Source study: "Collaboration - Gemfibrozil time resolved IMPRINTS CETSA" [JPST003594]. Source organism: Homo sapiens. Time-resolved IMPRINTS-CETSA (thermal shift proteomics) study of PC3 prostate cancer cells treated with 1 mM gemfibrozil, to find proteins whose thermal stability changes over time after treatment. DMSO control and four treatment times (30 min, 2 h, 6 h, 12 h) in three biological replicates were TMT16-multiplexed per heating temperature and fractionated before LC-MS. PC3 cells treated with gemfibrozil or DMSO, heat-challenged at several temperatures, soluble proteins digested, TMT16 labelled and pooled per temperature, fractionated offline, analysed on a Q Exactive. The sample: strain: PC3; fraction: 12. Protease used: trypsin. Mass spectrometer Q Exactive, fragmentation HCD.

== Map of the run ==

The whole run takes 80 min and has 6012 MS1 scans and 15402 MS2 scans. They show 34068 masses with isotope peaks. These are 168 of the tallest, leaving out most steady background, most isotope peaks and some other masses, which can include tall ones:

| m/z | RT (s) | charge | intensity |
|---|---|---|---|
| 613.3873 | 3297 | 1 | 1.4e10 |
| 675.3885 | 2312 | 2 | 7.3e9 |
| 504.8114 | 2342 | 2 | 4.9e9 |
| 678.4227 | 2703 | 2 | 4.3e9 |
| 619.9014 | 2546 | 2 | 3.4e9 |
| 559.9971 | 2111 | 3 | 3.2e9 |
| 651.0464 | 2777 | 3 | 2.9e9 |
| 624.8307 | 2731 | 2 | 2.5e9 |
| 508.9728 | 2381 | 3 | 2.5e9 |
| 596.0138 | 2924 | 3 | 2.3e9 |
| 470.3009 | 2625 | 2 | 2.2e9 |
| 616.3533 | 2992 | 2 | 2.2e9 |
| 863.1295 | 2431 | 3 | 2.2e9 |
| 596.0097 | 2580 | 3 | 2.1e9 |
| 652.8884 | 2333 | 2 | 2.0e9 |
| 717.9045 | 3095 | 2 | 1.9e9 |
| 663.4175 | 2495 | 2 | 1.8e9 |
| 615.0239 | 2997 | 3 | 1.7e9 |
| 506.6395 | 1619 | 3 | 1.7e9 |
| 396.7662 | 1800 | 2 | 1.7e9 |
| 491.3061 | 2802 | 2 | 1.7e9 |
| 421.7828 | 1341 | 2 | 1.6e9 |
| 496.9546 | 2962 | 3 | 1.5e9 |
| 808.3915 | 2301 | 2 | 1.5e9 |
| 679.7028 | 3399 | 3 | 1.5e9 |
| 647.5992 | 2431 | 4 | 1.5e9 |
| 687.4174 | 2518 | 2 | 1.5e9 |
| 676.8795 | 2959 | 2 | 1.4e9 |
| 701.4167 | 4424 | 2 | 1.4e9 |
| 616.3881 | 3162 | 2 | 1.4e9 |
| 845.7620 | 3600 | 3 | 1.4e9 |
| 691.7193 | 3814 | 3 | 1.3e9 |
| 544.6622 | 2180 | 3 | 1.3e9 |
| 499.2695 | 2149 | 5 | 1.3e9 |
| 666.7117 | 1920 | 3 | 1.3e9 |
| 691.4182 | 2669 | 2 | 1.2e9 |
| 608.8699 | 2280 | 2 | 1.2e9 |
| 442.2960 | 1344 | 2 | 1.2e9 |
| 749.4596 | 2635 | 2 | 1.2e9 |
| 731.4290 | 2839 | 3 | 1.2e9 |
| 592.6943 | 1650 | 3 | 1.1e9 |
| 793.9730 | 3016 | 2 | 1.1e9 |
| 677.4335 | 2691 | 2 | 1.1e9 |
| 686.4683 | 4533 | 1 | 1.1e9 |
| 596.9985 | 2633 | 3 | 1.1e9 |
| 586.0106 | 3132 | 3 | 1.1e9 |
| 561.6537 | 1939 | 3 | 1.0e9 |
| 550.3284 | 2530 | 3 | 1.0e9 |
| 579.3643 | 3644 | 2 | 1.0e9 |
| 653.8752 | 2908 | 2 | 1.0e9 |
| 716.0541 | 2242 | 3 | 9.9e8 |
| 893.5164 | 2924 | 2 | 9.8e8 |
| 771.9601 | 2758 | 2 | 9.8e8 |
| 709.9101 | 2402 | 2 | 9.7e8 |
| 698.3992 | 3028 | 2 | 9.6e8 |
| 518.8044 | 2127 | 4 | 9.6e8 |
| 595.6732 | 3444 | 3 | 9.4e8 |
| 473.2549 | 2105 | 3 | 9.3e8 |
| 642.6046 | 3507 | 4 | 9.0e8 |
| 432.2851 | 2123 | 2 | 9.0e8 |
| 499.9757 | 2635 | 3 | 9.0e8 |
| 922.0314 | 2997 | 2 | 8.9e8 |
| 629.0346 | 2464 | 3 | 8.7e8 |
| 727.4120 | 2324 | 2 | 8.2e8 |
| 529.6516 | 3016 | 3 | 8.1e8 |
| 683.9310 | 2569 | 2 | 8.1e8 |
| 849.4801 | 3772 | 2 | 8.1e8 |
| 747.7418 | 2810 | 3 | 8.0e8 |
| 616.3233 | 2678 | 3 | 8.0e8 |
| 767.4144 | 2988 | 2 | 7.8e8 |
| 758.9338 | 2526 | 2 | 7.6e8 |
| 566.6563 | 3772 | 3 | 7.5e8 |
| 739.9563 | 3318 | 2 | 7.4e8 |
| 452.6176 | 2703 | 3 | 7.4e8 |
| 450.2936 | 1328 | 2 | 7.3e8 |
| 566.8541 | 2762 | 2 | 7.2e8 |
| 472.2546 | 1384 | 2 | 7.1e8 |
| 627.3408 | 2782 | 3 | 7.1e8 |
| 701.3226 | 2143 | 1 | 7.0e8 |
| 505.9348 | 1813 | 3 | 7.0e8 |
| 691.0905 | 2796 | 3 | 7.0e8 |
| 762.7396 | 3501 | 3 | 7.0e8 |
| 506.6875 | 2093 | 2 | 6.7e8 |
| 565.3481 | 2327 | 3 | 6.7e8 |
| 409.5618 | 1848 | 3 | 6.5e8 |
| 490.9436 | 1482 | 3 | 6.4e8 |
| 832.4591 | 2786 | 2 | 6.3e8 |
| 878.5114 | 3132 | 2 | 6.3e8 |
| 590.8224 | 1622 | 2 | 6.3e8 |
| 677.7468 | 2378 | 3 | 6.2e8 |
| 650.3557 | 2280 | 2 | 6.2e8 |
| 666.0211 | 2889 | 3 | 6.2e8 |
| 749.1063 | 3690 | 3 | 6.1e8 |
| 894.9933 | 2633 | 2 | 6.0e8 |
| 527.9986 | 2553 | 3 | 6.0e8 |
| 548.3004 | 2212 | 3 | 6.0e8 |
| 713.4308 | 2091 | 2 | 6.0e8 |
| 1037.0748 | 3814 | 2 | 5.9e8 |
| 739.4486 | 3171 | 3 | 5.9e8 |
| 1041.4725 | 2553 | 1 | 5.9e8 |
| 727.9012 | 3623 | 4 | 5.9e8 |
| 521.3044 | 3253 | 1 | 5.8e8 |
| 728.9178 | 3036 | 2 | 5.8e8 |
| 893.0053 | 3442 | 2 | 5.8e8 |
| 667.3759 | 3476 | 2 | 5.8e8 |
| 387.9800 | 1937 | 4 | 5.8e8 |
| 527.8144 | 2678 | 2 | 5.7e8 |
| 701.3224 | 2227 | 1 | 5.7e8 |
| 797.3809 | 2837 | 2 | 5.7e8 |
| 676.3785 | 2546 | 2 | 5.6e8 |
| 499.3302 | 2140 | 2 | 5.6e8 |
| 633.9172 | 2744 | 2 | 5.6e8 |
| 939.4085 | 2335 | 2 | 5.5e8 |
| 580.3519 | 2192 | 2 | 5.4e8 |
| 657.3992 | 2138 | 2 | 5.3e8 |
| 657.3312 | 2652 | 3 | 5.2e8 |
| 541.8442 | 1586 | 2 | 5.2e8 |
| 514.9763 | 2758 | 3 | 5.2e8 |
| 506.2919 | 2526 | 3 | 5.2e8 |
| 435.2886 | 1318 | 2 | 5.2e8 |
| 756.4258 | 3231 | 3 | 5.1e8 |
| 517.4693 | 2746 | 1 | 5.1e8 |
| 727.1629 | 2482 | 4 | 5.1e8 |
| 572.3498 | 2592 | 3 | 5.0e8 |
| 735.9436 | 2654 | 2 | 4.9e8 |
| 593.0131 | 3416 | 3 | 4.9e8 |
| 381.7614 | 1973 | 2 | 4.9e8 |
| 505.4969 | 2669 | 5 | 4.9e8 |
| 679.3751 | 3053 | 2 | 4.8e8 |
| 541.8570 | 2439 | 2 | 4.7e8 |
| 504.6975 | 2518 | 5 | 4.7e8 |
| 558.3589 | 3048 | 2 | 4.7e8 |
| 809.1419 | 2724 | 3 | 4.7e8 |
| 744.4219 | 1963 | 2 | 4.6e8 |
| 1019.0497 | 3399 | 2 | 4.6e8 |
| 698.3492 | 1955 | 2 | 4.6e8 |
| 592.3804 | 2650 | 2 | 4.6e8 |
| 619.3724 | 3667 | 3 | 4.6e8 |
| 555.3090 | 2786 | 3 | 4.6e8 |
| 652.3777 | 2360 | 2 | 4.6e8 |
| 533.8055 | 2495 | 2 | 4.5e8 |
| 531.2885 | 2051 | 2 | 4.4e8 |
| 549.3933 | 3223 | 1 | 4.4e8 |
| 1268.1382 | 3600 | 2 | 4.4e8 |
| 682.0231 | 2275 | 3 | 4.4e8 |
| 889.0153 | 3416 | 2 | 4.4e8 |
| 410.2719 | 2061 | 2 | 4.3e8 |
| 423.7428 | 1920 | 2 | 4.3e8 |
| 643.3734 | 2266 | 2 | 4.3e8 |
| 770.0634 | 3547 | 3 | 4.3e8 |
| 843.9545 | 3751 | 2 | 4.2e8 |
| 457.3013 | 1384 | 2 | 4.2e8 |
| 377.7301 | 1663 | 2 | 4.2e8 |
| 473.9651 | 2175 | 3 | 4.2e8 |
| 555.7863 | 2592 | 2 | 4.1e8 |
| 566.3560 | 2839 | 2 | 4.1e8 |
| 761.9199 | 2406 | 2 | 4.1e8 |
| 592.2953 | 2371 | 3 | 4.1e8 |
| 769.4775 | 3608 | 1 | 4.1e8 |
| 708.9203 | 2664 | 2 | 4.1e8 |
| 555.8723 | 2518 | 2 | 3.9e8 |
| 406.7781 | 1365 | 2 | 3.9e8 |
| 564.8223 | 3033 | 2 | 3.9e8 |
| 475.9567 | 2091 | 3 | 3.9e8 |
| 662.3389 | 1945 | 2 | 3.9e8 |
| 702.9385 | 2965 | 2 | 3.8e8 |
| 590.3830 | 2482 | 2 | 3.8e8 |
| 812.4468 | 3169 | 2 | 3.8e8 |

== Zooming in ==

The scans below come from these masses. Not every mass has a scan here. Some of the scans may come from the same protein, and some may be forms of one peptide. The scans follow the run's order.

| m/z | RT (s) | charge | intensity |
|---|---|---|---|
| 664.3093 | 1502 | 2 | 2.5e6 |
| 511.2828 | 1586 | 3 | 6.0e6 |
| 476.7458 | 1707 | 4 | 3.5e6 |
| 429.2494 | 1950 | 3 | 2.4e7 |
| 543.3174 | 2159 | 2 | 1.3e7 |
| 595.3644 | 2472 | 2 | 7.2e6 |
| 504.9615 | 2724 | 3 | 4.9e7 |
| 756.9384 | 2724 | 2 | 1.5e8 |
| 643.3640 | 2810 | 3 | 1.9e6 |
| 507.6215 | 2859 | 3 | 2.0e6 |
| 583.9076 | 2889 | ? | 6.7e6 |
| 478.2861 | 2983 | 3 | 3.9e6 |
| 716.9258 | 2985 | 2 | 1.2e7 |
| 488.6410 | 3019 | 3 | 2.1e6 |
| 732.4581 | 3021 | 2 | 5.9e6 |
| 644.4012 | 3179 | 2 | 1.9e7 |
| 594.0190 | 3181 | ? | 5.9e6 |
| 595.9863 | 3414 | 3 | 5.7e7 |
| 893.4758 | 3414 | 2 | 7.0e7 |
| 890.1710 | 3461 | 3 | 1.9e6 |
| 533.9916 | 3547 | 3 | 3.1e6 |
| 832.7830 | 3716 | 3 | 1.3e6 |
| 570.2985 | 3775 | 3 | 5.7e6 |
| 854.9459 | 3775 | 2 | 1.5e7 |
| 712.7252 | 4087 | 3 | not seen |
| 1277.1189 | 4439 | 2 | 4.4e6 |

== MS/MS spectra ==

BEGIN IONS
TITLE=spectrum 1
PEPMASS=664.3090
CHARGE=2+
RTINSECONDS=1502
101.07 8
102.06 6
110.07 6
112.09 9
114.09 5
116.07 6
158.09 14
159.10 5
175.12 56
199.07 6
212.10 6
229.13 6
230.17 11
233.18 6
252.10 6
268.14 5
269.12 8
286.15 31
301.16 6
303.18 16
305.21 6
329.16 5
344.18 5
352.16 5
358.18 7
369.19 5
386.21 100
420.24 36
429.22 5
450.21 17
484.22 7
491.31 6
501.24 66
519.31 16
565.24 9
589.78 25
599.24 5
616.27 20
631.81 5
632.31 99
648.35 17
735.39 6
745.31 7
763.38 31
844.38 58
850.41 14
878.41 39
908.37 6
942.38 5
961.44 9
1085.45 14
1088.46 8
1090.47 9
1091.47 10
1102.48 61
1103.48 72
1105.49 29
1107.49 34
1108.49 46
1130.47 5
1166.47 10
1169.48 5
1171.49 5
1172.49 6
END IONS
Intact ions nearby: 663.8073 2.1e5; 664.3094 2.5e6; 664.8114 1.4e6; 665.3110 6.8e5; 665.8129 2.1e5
Candidates, best first:
1. [TMTpro]-DVEDDM[Oxidation]QR [99%]
Annotated peaks: {"y1": 175.12, "y2": 303.18, "y3": 450.21, "y4": 565.24, "y7": 908.37, "b1": 420.24, "b2": 519.31, "b3": 648.35, "b4": 763.38, "b5": 878.41, "y1-17": 158.09, "y2-17": 286.15, "y3-64": 386.21, "y4-64": 501.24, "y5-64": 616.27, "y6-64": 745.31, "y7-64": 844.38, "b6-64": 961.44, "a2": 491.31, "a4": 735.39, "a5": 850.41, "precursor-64^2": 632.31, "immonium Q": 101.07, "immonium E": 102.06, "immonium R-17": 112.09, "intact tag": 305.21}

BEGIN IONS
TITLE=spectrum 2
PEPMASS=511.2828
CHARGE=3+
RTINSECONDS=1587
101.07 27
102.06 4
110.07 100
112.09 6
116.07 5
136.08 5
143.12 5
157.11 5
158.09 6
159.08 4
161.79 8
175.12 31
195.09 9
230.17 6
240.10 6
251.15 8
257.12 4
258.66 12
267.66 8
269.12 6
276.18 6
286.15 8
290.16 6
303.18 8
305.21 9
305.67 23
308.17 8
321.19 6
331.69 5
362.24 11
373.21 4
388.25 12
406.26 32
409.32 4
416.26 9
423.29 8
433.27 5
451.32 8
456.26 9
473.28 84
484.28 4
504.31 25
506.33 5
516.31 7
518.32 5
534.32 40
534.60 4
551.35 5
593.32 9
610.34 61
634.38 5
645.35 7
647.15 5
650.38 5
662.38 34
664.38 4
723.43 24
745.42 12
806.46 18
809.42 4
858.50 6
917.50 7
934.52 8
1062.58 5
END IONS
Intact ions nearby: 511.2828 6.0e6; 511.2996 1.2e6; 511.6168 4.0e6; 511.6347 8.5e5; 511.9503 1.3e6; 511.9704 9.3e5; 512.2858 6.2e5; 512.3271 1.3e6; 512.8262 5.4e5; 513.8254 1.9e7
Candidates, best first:
1. [TMTpro]-TQQM[Oxidation]LHGLQR [99%]
Annotated peaks: {"y1": 175.12, "y2": 303.18, "y3": 416.26, "y4": 473.28, "y5": 610.34, "y5^2": 305.67, "y6": 723.43, "b1": 406.26, "b2": 534.32, "b3": 662.38, "b4": 809.42, "y1-18": 157.11, "y1-17": 158.09, "y2-17": 286.15, "y4-17": 456.26, "y5-17": 593.32, "y7-64": 806.46, "y8-64": 934.52, "y9-64": 1062.58, "b2-18": 516.31, "b3-17": 645.35, "b4-64": 745.42, "b5-64": 858.50, "a2": 506.33, "a3": 634.38, "int HG": 195.09, "int LH": 251.15, "int QQ": 257.12, "int LHG": 308.17, "immonium Q": 101.07, "immonium H": 110.07, "immonium R-17": 112.09, "intact tag": 305.21}

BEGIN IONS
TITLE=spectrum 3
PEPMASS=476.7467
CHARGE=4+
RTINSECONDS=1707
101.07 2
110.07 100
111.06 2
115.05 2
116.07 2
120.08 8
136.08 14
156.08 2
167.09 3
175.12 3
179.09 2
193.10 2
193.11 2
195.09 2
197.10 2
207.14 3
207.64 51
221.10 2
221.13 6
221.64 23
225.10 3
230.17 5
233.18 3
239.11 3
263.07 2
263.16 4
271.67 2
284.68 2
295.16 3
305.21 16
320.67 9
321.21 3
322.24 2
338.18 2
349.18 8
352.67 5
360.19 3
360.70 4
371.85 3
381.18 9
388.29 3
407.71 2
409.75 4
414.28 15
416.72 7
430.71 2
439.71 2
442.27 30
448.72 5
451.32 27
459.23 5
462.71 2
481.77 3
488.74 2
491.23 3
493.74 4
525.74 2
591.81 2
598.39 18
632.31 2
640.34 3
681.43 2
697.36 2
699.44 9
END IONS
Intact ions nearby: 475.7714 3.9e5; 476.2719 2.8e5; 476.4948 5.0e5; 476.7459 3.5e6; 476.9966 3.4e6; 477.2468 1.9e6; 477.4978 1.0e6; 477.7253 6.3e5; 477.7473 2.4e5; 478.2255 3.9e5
Candidates, best first:
1. [TMTpro]-HM[Oxidation]N[Deamidated]GYGSHTFK[TMTpro] [99%]
Annotated peaks: {"y1": 451.32, "y2": 598.39, "y3": 699.44, "b1": 442.27, "b1^2": 221.64, "b2^2": 295.16, "b3^2": 352.67, "b4^2": 381.18, "b5^2": 462.71, "b6^2": 491.23, "y3-18": 681.43, "y4-18^2": 409.75, "y6-18^2": 481.77, "y8-18^2": 591.81, "b3-64": 640.34, "b4-64": 697.36, "b7-18^2": 525.74, "a1": 414.28, "int SH-28": 197.10, "int HT-18": 221.10, "int SH": 225.10, "int HT": 239.11, "int M[Oxidation]N[Deamidated]": 263.07, "immonium H": 110.07, "immonium F": 120.08, "immonium Y": 136.08, "intact tag": 305.21}

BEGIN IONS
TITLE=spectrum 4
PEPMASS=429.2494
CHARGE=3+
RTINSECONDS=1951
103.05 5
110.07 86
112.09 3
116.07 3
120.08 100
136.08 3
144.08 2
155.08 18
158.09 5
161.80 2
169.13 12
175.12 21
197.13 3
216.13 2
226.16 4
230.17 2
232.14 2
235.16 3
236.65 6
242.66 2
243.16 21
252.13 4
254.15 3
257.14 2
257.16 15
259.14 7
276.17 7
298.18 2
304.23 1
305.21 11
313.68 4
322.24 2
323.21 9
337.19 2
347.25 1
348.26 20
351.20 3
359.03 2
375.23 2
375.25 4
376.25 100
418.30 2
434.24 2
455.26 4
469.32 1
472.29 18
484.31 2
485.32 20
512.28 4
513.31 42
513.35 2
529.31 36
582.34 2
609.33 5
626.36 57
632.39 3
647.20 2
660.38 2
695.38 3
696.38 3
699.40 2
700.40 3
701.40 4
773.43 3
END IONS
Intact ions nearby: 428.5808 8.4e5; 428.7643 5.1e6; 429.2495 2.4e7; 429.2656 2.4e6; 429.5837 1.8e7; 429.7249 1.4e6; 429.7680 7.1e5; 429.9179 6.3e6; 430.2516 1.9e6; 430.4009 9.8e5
Candidates, best first:
1. [TMTpro]-AHFPGPVTR [99%]
Annotated peaks: {"y1": 175.12, "y2": 276.17, "y3": 375.23, "y4": 472.29, "y4^2": 236.65, "y5": 529.31, "y6": 626.36, "y6^2": 313.68, "y7": 773.43, "b1": 376.25, "b2": 513.31, "b2^2": 257.16, "b3": 660.38, "y1-17": 158.09, "y2-17": 259.14, "y4-17": 455.26, "y5-17": 512.28, "y6-17": 609.33, "a1": 348.26, "a2": 485.32, "a3": 632.39, "int PG": 155.08, "int PV-28": 169.13, "int PV": 197.13, "int PGP": 252.13, "int GPV": 254.15, "int PVT": 298.18, "int PGPV": 351.20, "immonium H": 110.07, "immonium R-17": 112.09, "immonium F": 120.08, "intact tag": 305.21}

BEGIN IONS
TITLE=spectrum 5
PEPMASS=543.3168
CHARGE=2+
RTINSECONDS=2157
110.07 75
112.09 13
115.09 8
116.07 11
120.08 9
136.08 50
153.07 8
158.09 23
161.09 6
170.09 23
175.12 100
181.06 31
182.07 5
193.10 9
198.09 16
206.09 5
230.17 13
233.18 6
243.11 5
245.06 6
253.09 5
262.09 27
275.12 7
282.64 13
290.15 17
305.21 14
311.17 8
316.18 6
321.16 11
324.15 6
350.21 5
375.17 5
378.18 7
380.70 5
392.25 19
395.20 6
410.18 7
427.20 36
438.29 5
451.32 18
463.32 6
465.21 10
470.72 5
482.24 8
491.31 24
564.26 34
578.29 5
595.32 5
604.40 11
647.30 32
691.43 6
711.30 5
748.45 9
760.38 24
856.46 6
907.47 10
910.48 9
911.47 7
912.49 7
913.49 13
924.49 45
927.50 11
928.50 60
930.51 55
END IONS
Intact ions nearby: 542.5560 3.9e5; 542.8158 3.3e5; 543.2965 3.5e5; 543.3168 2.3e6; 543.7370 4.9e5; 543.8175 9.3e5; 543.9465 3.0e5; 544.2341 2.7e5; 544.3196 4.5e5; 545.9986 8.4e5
Candidates, best first:
1. [TMTpro]-SVISGYR [99%]
Annotated peaks: {"y1": 175.12, "y3": 395.20, "y4": 482.24, "y5": 595.32, "b1": 392.25, "b2": 491.31, "b3": 604.40, "b4": 691.43, "b5": 748.45, "y1-17": 158.09, "y2-17": 321.16, "y3-17": 378.18, "y4-17": 465.21, "y5-17": 578.29, "a2": 463.32, "immonium R-17": 112.09, "immonium Y": 136.08, "intact tag": 305.21}

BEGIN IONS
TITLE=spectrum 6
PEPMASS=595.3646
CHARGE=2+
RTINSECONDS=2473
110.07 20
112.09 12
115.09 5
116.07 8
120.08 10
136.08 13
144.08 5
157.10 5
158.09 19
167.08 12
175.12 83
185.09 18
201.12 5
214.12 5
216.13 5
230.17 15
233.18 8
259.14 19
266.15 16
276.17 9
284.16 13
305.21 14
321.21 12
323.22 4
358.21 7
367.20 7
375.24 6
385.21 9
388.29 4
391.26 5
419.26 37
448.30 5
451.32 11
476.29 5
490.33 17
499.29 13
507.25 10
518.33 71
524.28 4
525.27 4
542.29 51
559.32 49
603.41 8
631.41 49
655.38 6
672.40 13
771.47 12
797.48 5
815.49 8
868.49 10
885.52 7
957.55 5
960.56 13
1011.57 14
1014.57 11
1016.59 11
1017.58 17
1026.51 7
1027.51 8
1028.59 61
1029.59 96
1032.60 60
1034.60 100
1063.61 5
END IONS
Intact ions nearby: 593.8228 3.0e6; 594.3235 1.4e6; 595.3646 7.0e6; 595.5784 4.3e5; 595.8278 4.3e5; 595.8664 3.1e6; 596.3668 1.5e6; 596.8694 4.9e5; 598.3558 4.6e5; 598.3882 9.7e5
Candidates, best first:
1. [TMTpro]-NVIPSVTR [99%]
Annotated peaks: {"y1": 175.12, "y2": 276.17, "y3": 375.24, "y5": 559.32, "y6": 672.40, "y7": 771.47, "b1": 419.26, "b2": 518.33, "b3": 631.41, "b5": 815.49, "y1-17": 158.09, "y2-17": 259.14, "y3-17": 358.21, "y5-17": 542.29, "y6-17": 655.38, "b5-18": 797.48, "a1": 391.26, "a2": 490.33, "a3": 603.41, "int PS-28": 157.10, "int PS-18": 167.08, "int PS": 185.09, "int VT": 201.12, "int PSV-18": 266.15, "int PSV": 284.16, "int PSVT": 385.21, "immonium R-17": 112.09, "intact tag": 305.21}

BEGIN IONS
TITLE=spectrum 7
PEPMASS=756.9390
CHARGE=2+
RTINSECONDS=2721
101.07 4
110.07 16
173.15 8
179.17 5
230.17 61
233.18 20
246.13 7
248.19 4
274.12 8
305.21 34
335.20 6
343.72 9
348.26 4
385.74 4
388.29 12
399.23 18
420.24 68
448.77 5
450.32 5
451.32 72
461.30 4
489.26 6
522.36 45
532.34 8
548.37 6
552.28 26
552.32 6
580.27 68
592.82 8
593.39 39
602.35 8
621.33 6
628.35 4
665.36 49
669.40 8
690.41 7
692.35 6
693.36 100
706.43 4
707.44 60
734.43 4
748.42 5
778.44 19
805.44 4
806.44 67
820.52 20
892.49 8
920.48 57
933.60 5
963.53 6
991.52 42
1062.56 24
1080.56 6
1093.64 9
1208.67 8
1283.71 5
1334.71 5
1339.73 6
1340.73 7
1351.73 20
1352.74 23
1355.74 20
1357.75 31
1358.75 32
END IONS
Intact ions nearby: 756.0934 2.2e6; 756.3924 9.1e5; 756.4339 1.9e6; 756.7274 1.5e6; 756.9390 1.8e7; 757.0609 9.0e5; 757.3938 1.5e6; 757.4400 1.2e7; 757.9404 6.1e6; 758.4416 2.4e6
Candidates, best first:
1. [TMTpro]-DC[Carbamidomethyl]LINAAK[TMTpro] [99%]
Annotated peaks: {"y1": 451.32, "y2": 522.36, "y3": 593.39, "y4": 707.44, "y5": 820.52, "y6": 933.60, "y7": 1093.64, "b1": 420.24, "b2": 580.27, "b3": 693.36, "b4": 806.44, "b5": 920.48, "b6": 991.52, "b7": 1062.56, "y4-17": 690.41, "a2": 552.28, "a3": 665.36, "a4": 778.44, "a5": 892.49, "a6": 963.53, "precursor-17^2": 748.42, "int C[Carbamidomethyl]L-28": 246.13, "int C[Carbamidomethyl]L": 274.12, "intact tag": 305.21}

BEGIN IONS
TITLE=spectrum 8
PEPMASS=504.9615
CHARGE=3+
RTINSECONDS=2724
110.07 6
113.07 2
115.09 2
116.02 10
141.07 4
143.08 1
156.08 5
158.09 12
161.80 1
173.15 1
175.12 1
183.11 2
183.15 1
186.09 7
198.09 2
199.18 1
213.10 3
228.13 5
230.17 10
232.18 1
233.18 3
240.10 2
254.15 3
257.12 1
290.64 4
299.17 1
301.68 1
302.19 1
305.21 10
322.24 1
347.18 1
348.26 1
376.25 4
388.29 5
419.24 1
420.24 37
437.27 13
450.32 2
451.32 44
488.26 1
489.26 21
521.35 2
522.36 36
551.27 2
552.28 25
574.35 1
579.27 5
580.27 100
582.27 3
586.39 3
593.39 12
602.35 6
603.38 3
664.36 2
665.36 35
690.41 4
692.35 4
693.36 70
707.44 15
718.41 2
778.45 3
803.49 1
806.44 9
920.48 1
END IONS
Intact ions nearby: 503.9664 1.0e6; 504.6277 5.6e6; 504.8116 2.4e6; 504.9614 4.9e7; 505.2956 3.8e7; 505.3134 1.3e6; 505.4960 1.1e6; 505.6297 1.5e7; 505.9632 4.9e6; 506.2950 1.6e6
Same neutral mass as scan 7, at another charge and at about the same time. Shared peaks include scan 7's b2, b3, b4, b5, y1, y2, y3 and y4.
Candidates, best first:
1. [TMTpro]-DC[Carbamidomethyl]LINAAK[TMTpro] [99%]
Annotated peaks: {"y1": 451.32, "y2": 522.36, "y3": 593.39, "y4": 707.44, "b1": 420.24, "b2": 580.27, "b3": 693.36, "b4": 806.44, "b5": 920.48, "y4-17": 690.41, "y5-17": 803.49, "a2": 552.28, "a3": 665.36, "a4": 778.45, "int AA-28": 115.09, "int AA": 143.08, "int NA-28": 158.09, "int NA": 186.09, "int IN": 228.13, "int NAA": 257.12, "int INA": 299.17, "intact tag": 305.21}

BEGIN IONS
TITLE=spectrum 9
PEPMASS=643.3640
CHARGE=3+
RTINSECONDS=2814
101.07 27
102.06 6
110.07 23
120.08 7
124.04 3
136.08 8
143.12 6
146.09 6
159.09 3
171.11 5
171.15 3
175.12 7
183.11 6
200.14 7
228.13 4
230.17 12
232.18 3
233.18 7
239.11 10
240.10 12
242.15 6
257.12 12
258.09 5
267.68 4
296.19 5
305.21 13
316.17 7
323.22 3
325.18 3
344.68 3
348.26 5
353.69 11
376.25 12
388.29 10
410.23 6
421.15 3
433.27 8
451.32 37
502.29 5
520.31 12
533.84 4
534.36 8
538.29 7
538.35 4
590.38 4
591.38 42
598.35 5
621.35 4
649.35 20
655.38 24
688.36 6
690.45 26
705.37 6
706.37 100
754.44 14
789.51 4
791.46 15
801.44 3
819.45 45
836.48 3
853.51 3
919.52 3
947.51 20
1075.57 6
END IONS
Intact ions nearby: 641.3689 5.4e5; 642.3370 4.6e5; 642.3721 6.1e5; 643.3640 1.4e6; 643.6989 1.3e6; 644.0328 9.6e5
Candidates, best first:
1. [TMTpro]-AGSEGLQQVVGM[Oxidation]K[TMTpro] [99%]
Annotated peaks: {"y1": 451.32, "y2": 598.35, "y3": 655.38, "y4": 754.44, "y5": 853.51, "b1": 376.25, "b2": 433.27, "b3": 520.31, "b4": 649.35, "b5": 706.37, "b6": 819.45, "b7": 947.51, "b8": 1075.57, "y2-64": 534.36, "y3-64": 591.38, "y4-64": 690.45, "y5-64": 789.51, "y5-17": 836.48, "b3-18": 502.29, "b5-18": 688.36, "b6-18": 801.44, "a1": 348.26, "a4": 621.35, "a6": 791.46, "a7": 919.52, "int GL-28": 143.12, "int GL": 171.11, "int QV-28": 200.14, "int QV": 228.13, "int LQ": 242.15, "int QQ": 257.12, "immonium Q": 101.07, "immonium E": 102.06, "intact tag": 305.21}

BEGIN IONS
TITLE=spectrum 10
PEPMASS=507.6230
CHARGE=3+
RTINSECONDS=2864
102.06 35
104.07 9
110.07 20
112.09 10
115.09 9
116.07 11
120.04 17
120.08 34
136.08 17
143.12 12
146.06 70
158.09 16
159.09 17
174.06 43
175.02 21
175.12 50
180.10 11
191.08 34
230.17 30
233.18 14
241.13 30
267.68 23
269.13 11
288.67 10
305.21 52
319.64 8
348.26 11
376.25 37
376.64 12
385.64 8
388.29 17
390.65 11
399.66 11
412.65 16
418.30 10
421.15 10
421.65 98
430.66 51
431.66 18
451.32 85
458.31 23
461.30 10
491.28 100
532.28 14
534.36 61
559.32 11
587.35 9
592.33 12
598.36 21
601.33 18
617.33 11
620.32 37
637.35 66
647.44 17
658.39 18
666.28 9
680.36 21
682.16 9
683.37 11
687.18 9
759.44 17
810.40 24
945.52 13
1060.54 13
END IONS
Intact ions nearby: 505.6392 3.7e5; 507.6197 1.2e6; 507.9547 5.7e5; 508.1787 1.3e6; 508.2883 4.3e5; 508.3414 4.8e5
Candidates, best first:
1. [TMTpro]-RDWTAELGIR [90%]
Annotated peaks: {"y1": 175.12, "y4": 458.31, "y5": 587.35, "y6": 658.39, "y7": 759.44, "y8": 945.52, "y9": 1060.54, "b2^2": 288.67, "b6^2": 532.28, "b8^2": 617.33, "y1-17": 158.09, "b2-17": 559.32, "immonium E": 102.06, "immonium R-17": 112.09, "immonium W": 159.09, "intact tag": 305.21}

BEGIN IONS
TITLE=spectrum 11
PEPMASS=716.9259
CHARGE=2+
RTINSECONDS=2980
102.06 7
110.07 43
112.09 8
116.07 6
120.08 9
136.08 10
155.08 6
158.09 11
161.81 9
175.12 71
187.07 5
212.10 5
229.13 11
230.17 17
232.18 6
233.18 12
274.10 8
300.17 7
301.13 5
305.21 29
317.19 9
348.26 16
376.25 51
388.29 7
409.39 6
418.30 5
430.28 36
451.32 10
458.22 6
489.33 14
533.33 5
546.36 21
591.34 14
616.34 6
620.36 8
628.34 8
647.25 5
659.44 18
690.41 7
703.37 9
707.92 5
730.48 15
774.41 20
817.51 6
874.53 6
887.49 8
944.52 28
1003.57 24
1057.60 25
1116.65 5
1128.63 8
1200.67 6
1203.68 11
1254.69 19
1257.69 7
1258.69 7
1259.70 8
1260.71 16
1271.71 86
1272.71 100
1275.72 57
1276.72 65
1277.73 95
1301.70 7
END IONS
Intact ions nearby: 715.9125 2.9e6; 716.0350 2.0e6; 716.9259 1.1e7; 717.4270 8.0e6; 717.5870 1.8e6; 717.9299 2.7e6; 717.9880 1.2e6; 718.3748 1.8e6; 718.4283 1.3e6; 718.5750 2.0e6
Candidates, best first:
1. [TMTpro]-ALGLASGELAAR [99%]
Annotated peaks: {"y1": 175.12, "y3": 317.19, "y4": 430.28, "y6": 616.34, "y7": 703.37, "y8": 774.41, "y9": 887.49, "y10": 944.52, "y11": 1057.60, "b1": 376.25, "b2": 489.33, "b3": 546.36, "b4": 659.44, "b5": 730.48, "b6": 817.51, "b7": 874.53, "b8": 1003.57, "b9": 1116.65, "y1-17": 158.09, "y2-17": 229.13, "y3-17": 300.17, "a1": 348.26, "precursor-18^2": 707.92, "int SGE": 274.10, "immonium E": 102.06, "immonium R-17": 112.09, "intact tag": 305.21}

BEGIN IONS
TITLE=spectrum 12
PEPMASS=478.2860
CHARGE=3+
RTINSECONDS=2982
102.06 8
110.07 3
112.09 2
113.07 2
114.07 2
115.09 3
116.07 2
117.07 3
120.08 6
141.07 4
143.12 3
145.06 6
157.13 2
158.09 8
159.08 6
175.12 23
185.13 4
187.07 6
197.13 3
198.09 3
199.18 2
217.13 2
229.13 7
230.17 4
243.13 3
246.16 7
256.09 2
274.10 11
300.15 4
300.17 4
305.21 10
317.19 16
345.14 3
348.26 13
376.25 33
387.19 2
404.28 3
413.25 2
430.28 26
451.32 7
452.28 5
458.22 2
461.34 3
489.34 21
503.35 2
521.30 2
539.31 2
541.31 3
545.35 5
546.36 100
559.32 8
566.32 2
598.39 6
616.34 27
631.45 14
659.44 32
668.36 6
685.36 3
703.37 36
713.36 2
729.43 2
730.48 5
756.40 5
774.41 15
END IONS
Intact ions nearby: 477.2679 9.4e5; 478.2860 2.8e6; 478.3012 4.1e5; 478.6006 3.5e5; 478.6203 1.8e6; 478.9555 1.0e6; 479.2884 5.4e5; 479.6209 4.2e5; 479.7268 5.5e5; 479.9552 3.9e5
The same neutral mass as scan 11, in a different charge state and at about the same time. Shared peaks include that scan's b4, b5, y1, y3, y4, y6, y7 and y8.
Candidates, best first:
1. [TMTpro]-ALGLASGELAAR [99%]
Annotated peaks: {"y1": 175.12, "y2": 246.16, "y3": 317.19, "y4": 430.28, "y5": 559.32, "y6": 616.34, "y7": 703.37, "y8": 774.41, "b1": 376.25, "b2": 489.34, "b3": 546.36, "b4": 659.44, "b5": 730.48, "y1-17": 158.09, "y2-17": 229.13, "y3-17": 300.17, "y4-17": 413.25, "y5-18": 541.31, "y7-18": 685.36, "y8-18": 756.40, "a1": 348.26, "a2": 461.34, "a4": 631.45, "int SG-28": 117.07, "int AS-18": 141.07, "int SG": 145.06, "int LA-28": 157.13, "int AS": 159.08, "int LA": 185.13, "int GE": 187.07, "int EL": 243.13, "int SGE-18": 256.09, "int SGE": 274.10, "int GEL": 300.15, "int ASGE": 345.14, "int SGEL": 387.19, "immonium E": 102.06, "immonium R-17": 112.09, "intact tag": 305.21}

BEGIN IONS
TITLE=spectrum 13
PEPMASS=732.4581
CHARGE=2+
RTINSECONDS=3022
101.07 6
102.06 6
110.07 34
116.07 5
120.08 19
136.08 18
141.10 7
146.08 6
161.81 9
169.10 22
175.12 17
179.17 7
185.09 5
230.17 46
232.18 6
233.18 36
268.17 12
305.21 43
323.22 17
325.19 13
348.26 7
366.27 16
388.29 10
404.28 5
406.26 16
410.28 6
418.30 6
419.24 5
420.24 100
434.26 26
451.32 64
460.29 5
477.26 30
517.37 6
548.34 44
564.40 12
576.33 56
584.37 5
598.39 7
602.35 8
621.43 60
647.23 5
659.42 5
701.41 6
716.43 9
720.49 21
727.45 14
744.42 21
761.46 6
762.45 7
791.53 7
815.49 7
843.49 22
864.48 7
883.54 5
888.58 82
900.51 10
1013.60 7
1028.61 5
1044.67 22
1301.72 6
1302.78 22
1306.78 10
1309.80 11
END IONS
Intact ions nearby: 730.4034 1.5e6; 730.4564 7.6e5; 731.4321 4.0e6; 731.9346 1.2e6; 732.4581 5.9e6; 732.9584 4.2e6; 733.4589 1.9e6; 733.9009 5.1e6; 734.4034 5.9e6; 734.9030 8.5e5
Candidates, best first:
1. [TMTpro]-N[Deamidated]GVPAVGLK[TMTpro] [99%]
Annotated peaks: {"y1": 451.32, "y2": 564.40, "y3": 621.43, "y4": 720.49, "y5": 791.53, "y6": 888.58, "y8": 1044.67, "b1": 420.24, "b2": 477.26, "b3": 576.33, "b5": 744.42, "b6": 843.49, "b7": 900.51, "b8": 1013.60, "a3": 548.34, "a5": 716.43, "a6": 815.49, "int PA-28": 141.10, "int PA": 169.10, "int VPA": 268.17, "int GVPA": 325.19, "intact tag": 305.21}

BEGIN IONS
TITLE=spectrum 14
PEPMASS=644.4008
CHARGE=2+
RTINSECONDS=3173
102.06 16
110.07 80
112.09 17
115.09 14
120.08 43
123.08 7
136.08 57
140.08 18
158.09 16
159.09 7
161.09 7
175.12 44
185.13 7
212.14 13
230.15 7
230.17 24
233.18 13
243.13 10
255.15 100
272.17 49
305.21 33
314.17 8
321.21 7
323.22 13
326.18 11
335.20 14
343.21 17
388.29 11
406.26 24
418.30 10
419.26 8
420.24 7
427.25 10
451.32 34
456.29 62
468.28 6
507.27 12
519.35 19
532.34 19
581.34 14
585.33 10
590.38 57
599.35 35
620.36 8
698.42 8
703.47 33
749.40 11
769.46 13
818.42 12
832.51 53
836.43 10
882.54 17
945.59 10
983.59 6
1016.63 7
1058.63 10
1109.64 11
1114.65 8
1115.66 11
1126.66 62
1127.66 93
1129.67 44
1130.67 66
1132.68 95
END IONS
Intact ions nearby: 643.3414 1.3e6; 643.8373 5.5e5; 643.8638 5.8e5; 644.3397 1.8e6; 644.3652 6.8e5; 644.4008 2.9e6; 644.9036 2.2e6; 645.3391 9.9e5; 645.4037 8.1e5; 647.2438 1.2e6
Candidates, best first:
1. [TMTpro]-TLAIELAPR [99%]
Annotated peaks: {"y1": 175.12, "y2": 272.17, "y3": 343.21, "y4": 456.29, "y5": 585.33, "y6": 698.42, "y7": 769.46, "y8": 882.54, "b1": 406.26, "b2": 519.35, "b3": 590.38, "b4": 703.47, "b5": 832.51, "b6": 945.59, "b7": 1016.63, "y1-17": 158.09, "y2-17": 255.15, "y3-17": 326.18, "int AIE": 314.17, "int LAIE": 427.25, "immonium E": 102.06, "immonium R-17": 112.09, "intact tag": 305.21}

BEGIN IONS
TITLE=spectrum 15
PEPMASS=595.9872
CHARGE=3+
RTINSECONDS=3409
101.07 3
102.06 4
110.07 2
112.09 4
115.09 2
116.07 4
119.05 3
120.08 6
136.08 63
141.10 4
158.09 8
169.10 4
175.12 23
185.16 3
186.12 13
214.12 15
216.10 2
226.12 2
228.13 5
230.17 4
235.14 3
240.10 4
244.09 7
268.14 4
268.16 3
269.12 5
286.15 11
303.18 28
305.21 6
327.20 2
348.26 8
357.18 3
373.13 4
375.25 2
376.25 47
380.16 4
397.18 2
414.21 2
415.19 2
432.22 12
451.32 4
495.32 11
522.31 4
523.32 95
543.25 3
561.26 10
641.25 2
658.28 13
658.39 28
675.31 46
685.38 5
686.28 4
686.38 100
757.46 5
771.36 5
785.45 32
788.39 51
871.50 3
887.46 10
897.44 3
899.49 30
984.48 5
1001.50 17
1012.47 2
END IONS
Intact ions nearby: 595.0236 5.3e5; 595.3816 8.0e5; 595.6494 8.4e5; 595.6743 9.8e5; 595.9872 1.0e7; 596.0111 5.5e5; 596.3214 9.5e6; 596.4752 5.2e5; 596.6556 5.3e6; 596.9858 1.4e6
Candidates, best first:
1. [TMTpro]-AFYVNVLNEEQR [99%]
Annotated peaks: {"y1": 175.12, "y2": 303.18, "y3": 432.22, "y4": 561.26, "y5": 675.31, "y6": 788.39, "y7": 887.46, "y8": 1001.50, "b1": 376.25, "b2": 523.32, "b3": 686.38, "b4": 785.45, "b5": 899.49, "y1-17": 158.09, "y2-17": 286.15, "y3-18": 414.21, "y3-17": 415.19, "y4-18": 543.25, "y5-17": 658.28, "y6-17": 771.36, "y8-17": 984.48, "a1": 348.26, "a2": 495.32, "a3": 658.39, "a4": 757.46, "a5": 871.50, "int VN-28": 186.12, "int VN": 214.12, "int NE-28": 216.10, "int LN": 228.13, "int NE": 244.09, "int NVL": 327.20, "int LNE": 357.18, "int NEE": 373.13, "immonium Q": 101.07, "immonium E": 102.06, "immonium R-17": 112.09, "immonium F": 120.08, "immonium Y": 136.08, "intact tag": 305.21}

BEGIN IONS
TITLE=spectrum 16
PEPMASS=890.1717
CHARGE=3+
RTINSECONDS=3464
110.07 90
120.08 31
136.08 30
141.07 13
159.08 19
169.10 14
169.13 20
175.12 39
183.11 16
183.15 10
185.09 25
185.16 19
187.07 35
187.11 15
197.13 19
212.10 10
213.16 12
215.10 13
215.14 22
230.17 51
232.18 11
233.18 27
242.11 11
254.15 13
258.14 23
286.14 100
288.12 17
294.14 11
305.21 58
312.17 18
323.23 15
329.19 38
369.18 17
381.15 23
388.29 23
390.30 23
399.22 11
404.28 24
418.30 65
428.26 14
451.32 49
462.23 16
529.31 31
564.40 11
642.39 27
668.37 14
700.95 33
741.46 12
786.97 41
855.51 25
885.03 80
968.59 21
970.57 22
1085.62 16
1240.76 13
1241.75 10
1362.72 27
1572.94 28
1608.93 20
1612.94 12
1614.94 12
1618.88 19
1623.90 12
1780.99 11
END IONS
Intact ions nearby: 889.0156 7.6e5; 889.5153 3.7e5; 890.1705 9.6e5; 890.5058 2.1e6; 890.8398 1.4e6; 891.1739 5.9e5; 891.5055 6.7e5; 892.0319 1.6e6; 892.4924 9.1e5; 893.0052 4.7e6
Candidates, best first:
1. ADVLTTGAGNPVGDK[TMTpro]LNVITVGPR [99%]
Annotated peaks: {"y1": 175.12, "y3": 329.19, "y4": 428.26, "y5": 529.31, "y6": 642.39, "y7": 741.46, "y8": 855.51, "y9": 968.59, "y10^2": 700.95, "y12": 1572.94, "y12^2": 786.97, "y14^2": 885.03, "y16^2": 970.57, "b2": 187.07, "b3": 286.14, "b4": 399.22, "y3-17": 312.17, "a2": 159.08, "a3": 258.14, "int PVG": 254.15, "int PVGD": 369.18, "intact tag": 305.21}

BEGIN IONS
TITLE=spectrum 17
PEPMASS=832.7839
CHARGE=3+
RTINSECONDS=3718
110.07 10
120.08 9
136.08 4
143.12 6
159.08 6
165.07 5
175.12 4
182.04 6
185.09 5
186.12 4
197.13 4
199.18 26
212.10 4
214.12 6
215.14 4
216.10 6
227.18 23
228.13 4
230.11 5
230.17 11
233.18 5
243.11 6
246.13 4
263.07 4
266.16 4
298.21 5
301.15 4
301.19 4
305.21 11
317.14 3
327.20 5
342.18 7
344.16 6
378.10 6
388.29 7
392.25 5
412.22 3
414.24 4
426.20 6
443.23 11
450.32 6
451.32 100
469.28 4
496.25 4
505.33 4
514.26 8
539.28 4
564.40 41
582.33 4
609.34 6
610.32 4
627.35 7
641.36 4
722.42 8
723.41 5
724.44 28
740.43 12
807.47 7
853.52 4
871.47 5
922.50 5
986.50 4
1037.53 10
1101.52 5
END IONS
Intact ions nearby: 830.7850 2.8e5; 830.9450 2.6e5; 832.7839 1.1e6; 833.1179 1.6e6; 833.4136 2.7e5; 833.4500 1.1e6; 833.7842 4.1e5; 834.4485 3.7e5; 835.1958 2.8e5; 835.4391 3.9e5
Candidates, best first:
1. ILATGANVILTTGGIDDM[Oxidation]C[Carbamidomethyl]LK[TMTpro] [99%]
Annotated peaks: {"y1": 451.32, "y2": 564.40, "y3": 724.44, "y4": 871.47, "y5": 986.50, "y6": 1101.52, "b2": 227.18, "b3": 298.21, "b7": 641.36, "b8": 740.43, "b9": 853.52, "y4-64": 807.47, "y5-64": 922.50, "y6-64": 1037.53, "b8-18": 722.42, "b8-17": 723.41, "a2": 199.18, "int TG": 159.08, "int NV-28": 186.12, "int LT-18": 197.13, "int ATG-18": 212.10, "int NV": 214.12, "int LT": 215.14, "int TGG": 216.10, "int GGI": 228.13, "int ATG": 230.11, "int GAN": 243.11, "int DM[Oxidation]": 263.07, "int ATGA": 301.15, "int TTGG": 317.14, "int NVI": 327.20, "int GANV": 342.18, "int TGAN": 344.16, "int DDM[Oxidation]": 378.10, "intact tag": 305.21}

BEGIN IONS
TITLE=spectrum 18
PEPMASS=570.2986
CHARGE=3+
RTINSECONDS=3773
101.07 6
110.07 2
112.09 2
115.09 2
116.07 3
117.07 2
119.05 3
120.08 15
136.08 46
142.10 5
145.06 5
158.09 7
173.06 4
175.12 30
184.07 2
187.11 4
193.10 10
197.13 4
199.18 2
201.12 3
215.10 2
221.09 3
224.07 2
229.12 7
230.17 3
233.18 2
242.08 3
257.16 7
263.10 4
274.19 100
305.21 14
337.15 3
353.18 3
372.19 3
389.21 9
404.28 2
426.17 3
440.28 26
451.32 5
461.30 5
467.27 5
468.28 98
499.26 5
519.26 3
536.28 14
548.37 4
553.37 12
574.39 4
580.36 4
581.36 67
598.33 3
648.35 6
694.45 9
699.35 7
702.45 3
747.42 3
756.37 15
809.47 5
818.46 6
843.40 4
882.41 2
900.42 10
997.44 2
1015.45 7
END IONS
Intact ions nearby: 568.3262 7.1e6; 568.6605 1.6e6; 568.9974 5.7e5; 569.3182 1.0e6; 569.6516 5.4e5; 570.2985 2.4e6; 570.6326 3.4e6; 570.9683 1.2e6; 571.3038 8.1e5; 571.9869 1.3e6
Candidates, best first:
1. [TMTpro]-YILDGSGYFDVR [99%]
Annotated peaks: {"y1": 175.12, "y2": 274.19, "y3": 389.21, "y4": 536.28, "y5": 699.35, "y6": 756.37, "y7": 843.40, "y8": 900.42, "y9": 1015.45, "b1": 468.28, "b2": 581.36, "b3": 694.45, "b4": 809.47, "y1-17": 158.09, "y2-17": 257.16, "y3-17": 372.19, "y4-17": 519.26, "y8-18": 882.41, "y9-18": 997.44, "a1": 440.28, "a2": 553.37, "int GS-28": 117.07, "int GS": 145.06, "int DG": 173.06, "int DV-28": 187.11, "int GY-28": 193.10, "int LD-28": 201.12, "int DV": 215.10, "int GY": 221.09, "int LD": 229.12, "int FD": 263.10, "int YFD": 426.17, "immonium R-17": 112.09, "immonium F": 120.08, "immonium Y": 136.08, "intact tag": 305.21}

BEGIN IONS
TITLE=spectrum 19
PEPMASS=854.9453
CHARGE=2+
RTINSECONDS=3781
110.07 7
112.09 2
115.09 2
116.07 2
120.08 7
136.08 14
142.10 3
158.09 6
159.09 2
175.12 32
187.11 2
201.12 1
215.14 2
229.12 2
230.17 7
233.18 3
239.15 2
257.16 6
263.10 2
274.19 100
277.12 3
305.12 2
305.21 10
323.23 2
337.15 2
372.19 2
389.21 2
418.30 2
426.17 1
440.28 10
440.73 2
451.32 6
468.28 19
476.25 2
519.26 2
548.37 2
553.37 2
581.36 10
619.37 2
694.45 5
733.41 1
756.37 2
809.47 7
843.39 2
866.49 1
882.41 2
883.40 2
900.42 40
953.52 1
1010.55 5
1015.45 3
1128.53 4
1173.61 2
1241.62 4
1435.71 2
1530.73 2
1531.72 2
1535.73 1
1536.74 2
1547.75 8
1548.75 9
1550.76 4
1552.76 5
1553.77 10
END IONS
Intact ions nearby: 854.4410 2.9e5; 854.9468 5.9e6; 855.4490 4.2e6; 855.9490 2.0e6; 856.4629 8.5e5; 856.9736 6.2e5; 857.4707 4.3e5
The same neutral mass as scan 18, in a different charge state and at about the same time. The peaks in common include that scan's b4, y1, y2, y3, y6, y7, y8 and y9.
Candidates, best first:
1. [TMTpro]-YILDGSGYFDVR [99%]
Annotated peaks: {"y1": 175.12, "y2": 274.19, "y3": 389.21, "y6": 756.37, "y7": 843.39, "y8": 900.42, "y9": 1015.45, "y10": 1128.53, "y11": 1241.62, "b1": 468.28, "b2": 581.36, "b3": 694.45, "b4": 809.47, "b5": 866.49, "b6": 953.52, "b7": 1010.55, "b8": 1173.61, "b10": 1435.71, "y1-17": 158.09, "y2-17": 257.16, "y3-17": 372.19, "y4-17": 519.26, "y8-18": 882.41, "y8-17": 883.40, "a1": 440.28, "a2": 553.37, "int LD-28": 201.12, "int LD": 229.12, "int FD": 263.10, "int YFD": 426.17, "immonium R-17": 112.09, "immonium F": 120.08, "immonium Y": 136.08, "intact tag": 305.21}

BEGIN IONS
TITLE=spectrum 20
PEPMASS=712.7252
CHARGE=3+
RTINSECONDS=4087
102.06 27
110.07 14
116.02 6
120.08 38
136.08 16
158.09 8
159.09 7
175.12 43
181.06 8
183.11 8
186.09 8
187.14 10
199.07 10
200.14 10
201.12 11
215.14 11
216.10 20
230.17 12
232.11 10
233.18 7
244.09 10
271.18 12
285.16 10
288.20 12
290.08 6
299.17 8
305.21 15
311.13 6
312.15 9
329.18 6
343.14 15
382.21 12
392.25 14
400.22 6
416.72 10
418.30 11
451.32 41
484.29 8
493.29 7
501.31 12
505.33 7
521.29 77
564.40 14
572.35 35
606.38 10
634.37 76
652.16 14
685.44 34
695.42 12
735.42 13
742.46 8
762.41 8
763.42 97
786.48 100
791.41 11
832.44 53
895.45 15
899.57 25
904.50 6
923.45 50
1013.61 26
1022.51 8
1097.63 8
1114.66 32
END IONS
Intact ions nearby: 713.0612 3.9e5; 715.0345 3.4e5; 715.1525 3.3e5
Candidates, best first:
1. [TMTpro]-SELEC[Carbamidomethyl]VTNITLANVIR [99%]
Annotated peaks: {"y1": 175.12, "y2": 288.20, "y4": 501.31, "y5": 572.35, "y6": 685.44, "y7": 786.48, "y8": 899.57, "y9": 1013.61, "y10": 1114.66, "b1": 392.25, "b2": 521.29, "b3": 634.37, "b4": 763.42, "b5": 923.45, "b6": 1022.51, "y1-17": 158.09, "y2-17": 271.18, "y4-17": 484.29, "y10-17": 1097.63, "a2": 493.29, "a3": 606.38, "a4": 735.42, "a5": 895.45, "int VT-18": 183.11, "int AN": 186.09, "int IT-28": 187.14, "int VT": 201.12, "int IT": 215.14, "int TN": 216.10, "int ANV": 285.16, "int EC[Carbamidomethyl]": 290.08, "int LAN": 299.17, "int TNI": 329.18, "int TLAN": 400.22, "immonium E": 102.06, "intact tag": 305.21}

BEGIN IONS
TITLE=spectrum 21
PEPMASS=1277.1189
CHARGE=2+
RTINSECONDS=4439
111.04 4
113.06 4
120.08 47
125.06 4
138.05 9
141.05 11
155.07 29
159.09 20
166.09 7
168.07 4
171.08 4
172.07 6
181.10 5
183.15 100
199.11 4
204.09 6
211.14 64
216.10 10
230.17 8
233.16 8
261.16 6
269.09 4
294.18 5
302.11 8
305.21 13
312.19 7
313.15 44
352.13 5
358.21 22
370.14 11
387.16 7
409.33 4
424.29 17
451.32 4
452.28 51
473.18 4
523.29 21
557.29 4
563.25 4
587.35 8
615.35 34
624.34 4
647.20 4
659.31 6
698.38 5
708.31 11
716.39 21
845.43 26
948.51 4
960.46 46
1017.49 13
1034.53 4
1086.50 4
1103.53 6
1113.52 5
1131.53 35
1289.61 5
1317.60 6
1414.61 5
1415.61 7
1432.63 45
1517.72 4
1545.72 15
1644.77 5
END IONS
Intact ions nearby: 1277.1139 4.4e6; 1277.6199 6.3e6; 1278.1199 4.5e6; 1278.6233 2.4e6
Candidates, best first:
1. [TMTpro]-FYTEDGNWDLVGNNTPIFF [99%]
Annotated peaks: {"y1": 166.09, "y2": 313.15, "y4": 523.29, "y5": 624.34, "b1": 452.28, "b2": 615.35, "b3": 716.39, "b4": 845.43, "b5": 960.46, "b6": 1017.49, "b7": 1131.53, "b8": 1317.60, "b9": 1432.63, "b10": 1545.72, "b11": 1644.77, "b3-18": 698.38, "b7-18": 1113.52, "b9-18": 1414.61, "b9-17": 1415.61, "a1": 424.29, "a2": 587.35, "a7": 1103.53, "a8": 1289.61, "a10": 1517.72, "int GN": 172.07, "int TP-18": 181.10, "int PI-28": 183.15, "int TP": 199.11, "int PI": 211.14, "int NT": 216.10, "int IF-28": 233.16, "int IF": 261.16, "int TPI-18": 294.18, "int WD": 302.11, "int TPI": 312.19, "int PIF": 358.21, "int GNNT": 387.16, "int DGNW": 473.18, "immonium F": 120.08, "immonium W": 159.09, "intact tag": 305.21}

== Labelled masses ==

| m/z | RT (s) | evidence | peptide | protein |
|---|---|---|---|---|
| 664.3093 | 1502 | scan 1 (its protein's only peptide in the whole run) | [TMTpro]-DVEDDM[Oxidation]QR | NAA35 (rests on one peptide) |
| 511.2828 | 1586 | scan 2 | [TMTpro]-TQQM[Oxidation]LHGLQR | RAD21 |
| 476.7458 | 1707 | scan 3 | [TMTpro]-HM[Oxidation]N[Deamidated]GYGSHTFK[TMTpro] | CAT |
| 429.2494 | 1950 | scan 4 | [TMTpro]-AHFPGPVTR | IRGQ |
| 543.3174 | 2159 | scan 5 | [TMTpro]-SVISGYR | TCP1 |
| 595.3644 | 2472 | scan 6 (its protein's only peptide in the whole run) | [TMTpro]-NVIPSVTR | MGME1 (rests on one peptide) |
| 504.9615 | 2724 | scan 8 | [TMTpro]-DC[Carbamidomethyl]LINAAK[TMTpro] | TCP1 |
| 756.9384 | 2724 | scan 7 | [TMTpro]-DC[Carbamidomethyl]LINAAK[TMTpro] | TCP1 |
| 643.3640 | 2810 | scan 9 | [TMTpro]-AGSEGLQQVVGM[Oxidation]K[TMTpro] | IRGQ |
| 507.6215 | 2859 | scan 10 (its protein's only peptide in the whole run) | [TMTpro]-RDWTAELGIR | UBE2S (rests on one peptide) |
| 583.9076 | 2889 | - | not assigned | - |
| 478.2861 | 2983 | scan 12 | [TMTpro]-ALGLASGELAAR | IRGQ |
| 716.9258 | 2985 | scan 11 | [TMTpro]-ALGLASGELAAR | IRGQ |
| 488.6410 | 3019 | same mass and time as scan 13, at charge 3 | [TMTpro]-N[Deamidated]GVPAVGLK[TMTpro] | COPA |
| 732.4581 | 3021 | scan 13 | [TMTpro]-N[Deamidated]GVPAVGLK[TMTpro] | COPA |
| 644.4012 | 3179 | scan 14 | [TMTpro]-TLAIELAPR | DHRS4 (or a close relative) |
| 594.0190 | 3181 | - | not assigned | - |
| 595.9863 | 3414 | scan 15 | [TMTpro]-AFYVNVLNEEQR | CAT |
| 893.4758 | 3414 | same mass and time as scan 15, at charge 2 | [TMTpro]-AFYVNVLNEEQR | CAT |
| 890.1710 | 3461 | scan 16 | ADVLTTGAGNPVGDK[TMTpro]LNVITVGPR | CAT |
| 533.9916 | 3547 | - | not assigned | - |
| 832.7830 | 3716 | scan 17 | ILATGANVILTTGGIDDM[Oxidation]C[Carbamidomethyl]LK[TMTpro] | TCP1 |
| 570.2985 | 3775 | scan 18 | [TMTpro]-YILDGSGYFDVR | ADI1 |
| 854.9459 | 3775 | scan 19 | [TMTpro]-YILDGSGYFDVR | ADI1 |
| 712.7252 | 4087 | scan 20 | [TMTpro]-SELEC[Carbamidomethyl]VTNITLANVIR | WASF2 |
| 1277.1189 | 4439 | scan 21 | [TMTpro]-FYTEDGNWDLVGNNTPIFF | CAT |

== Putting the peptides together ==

- Scans 3, 15, 16 and 21: 4 peptides of Catalase (CAT, P04040). These scans cover residues 24-47, 136-154, 211-221 and 445-456 of its 527 residues.
- Scans 4, 9, 11 and 12: 3 peptides of Immunity-related GTPase family Q protein (IRGQ, Q8WZA9). These scans cover residues 389-401 and 533-553 of its 623 residues.
- Scans 5, 7, 8 and 17: 3 peptides of T-complex protein 1 subunit alpha (TCP1, P17987). These scans cover residues 116-122, 146-153 and 278-298 of its 556 residues.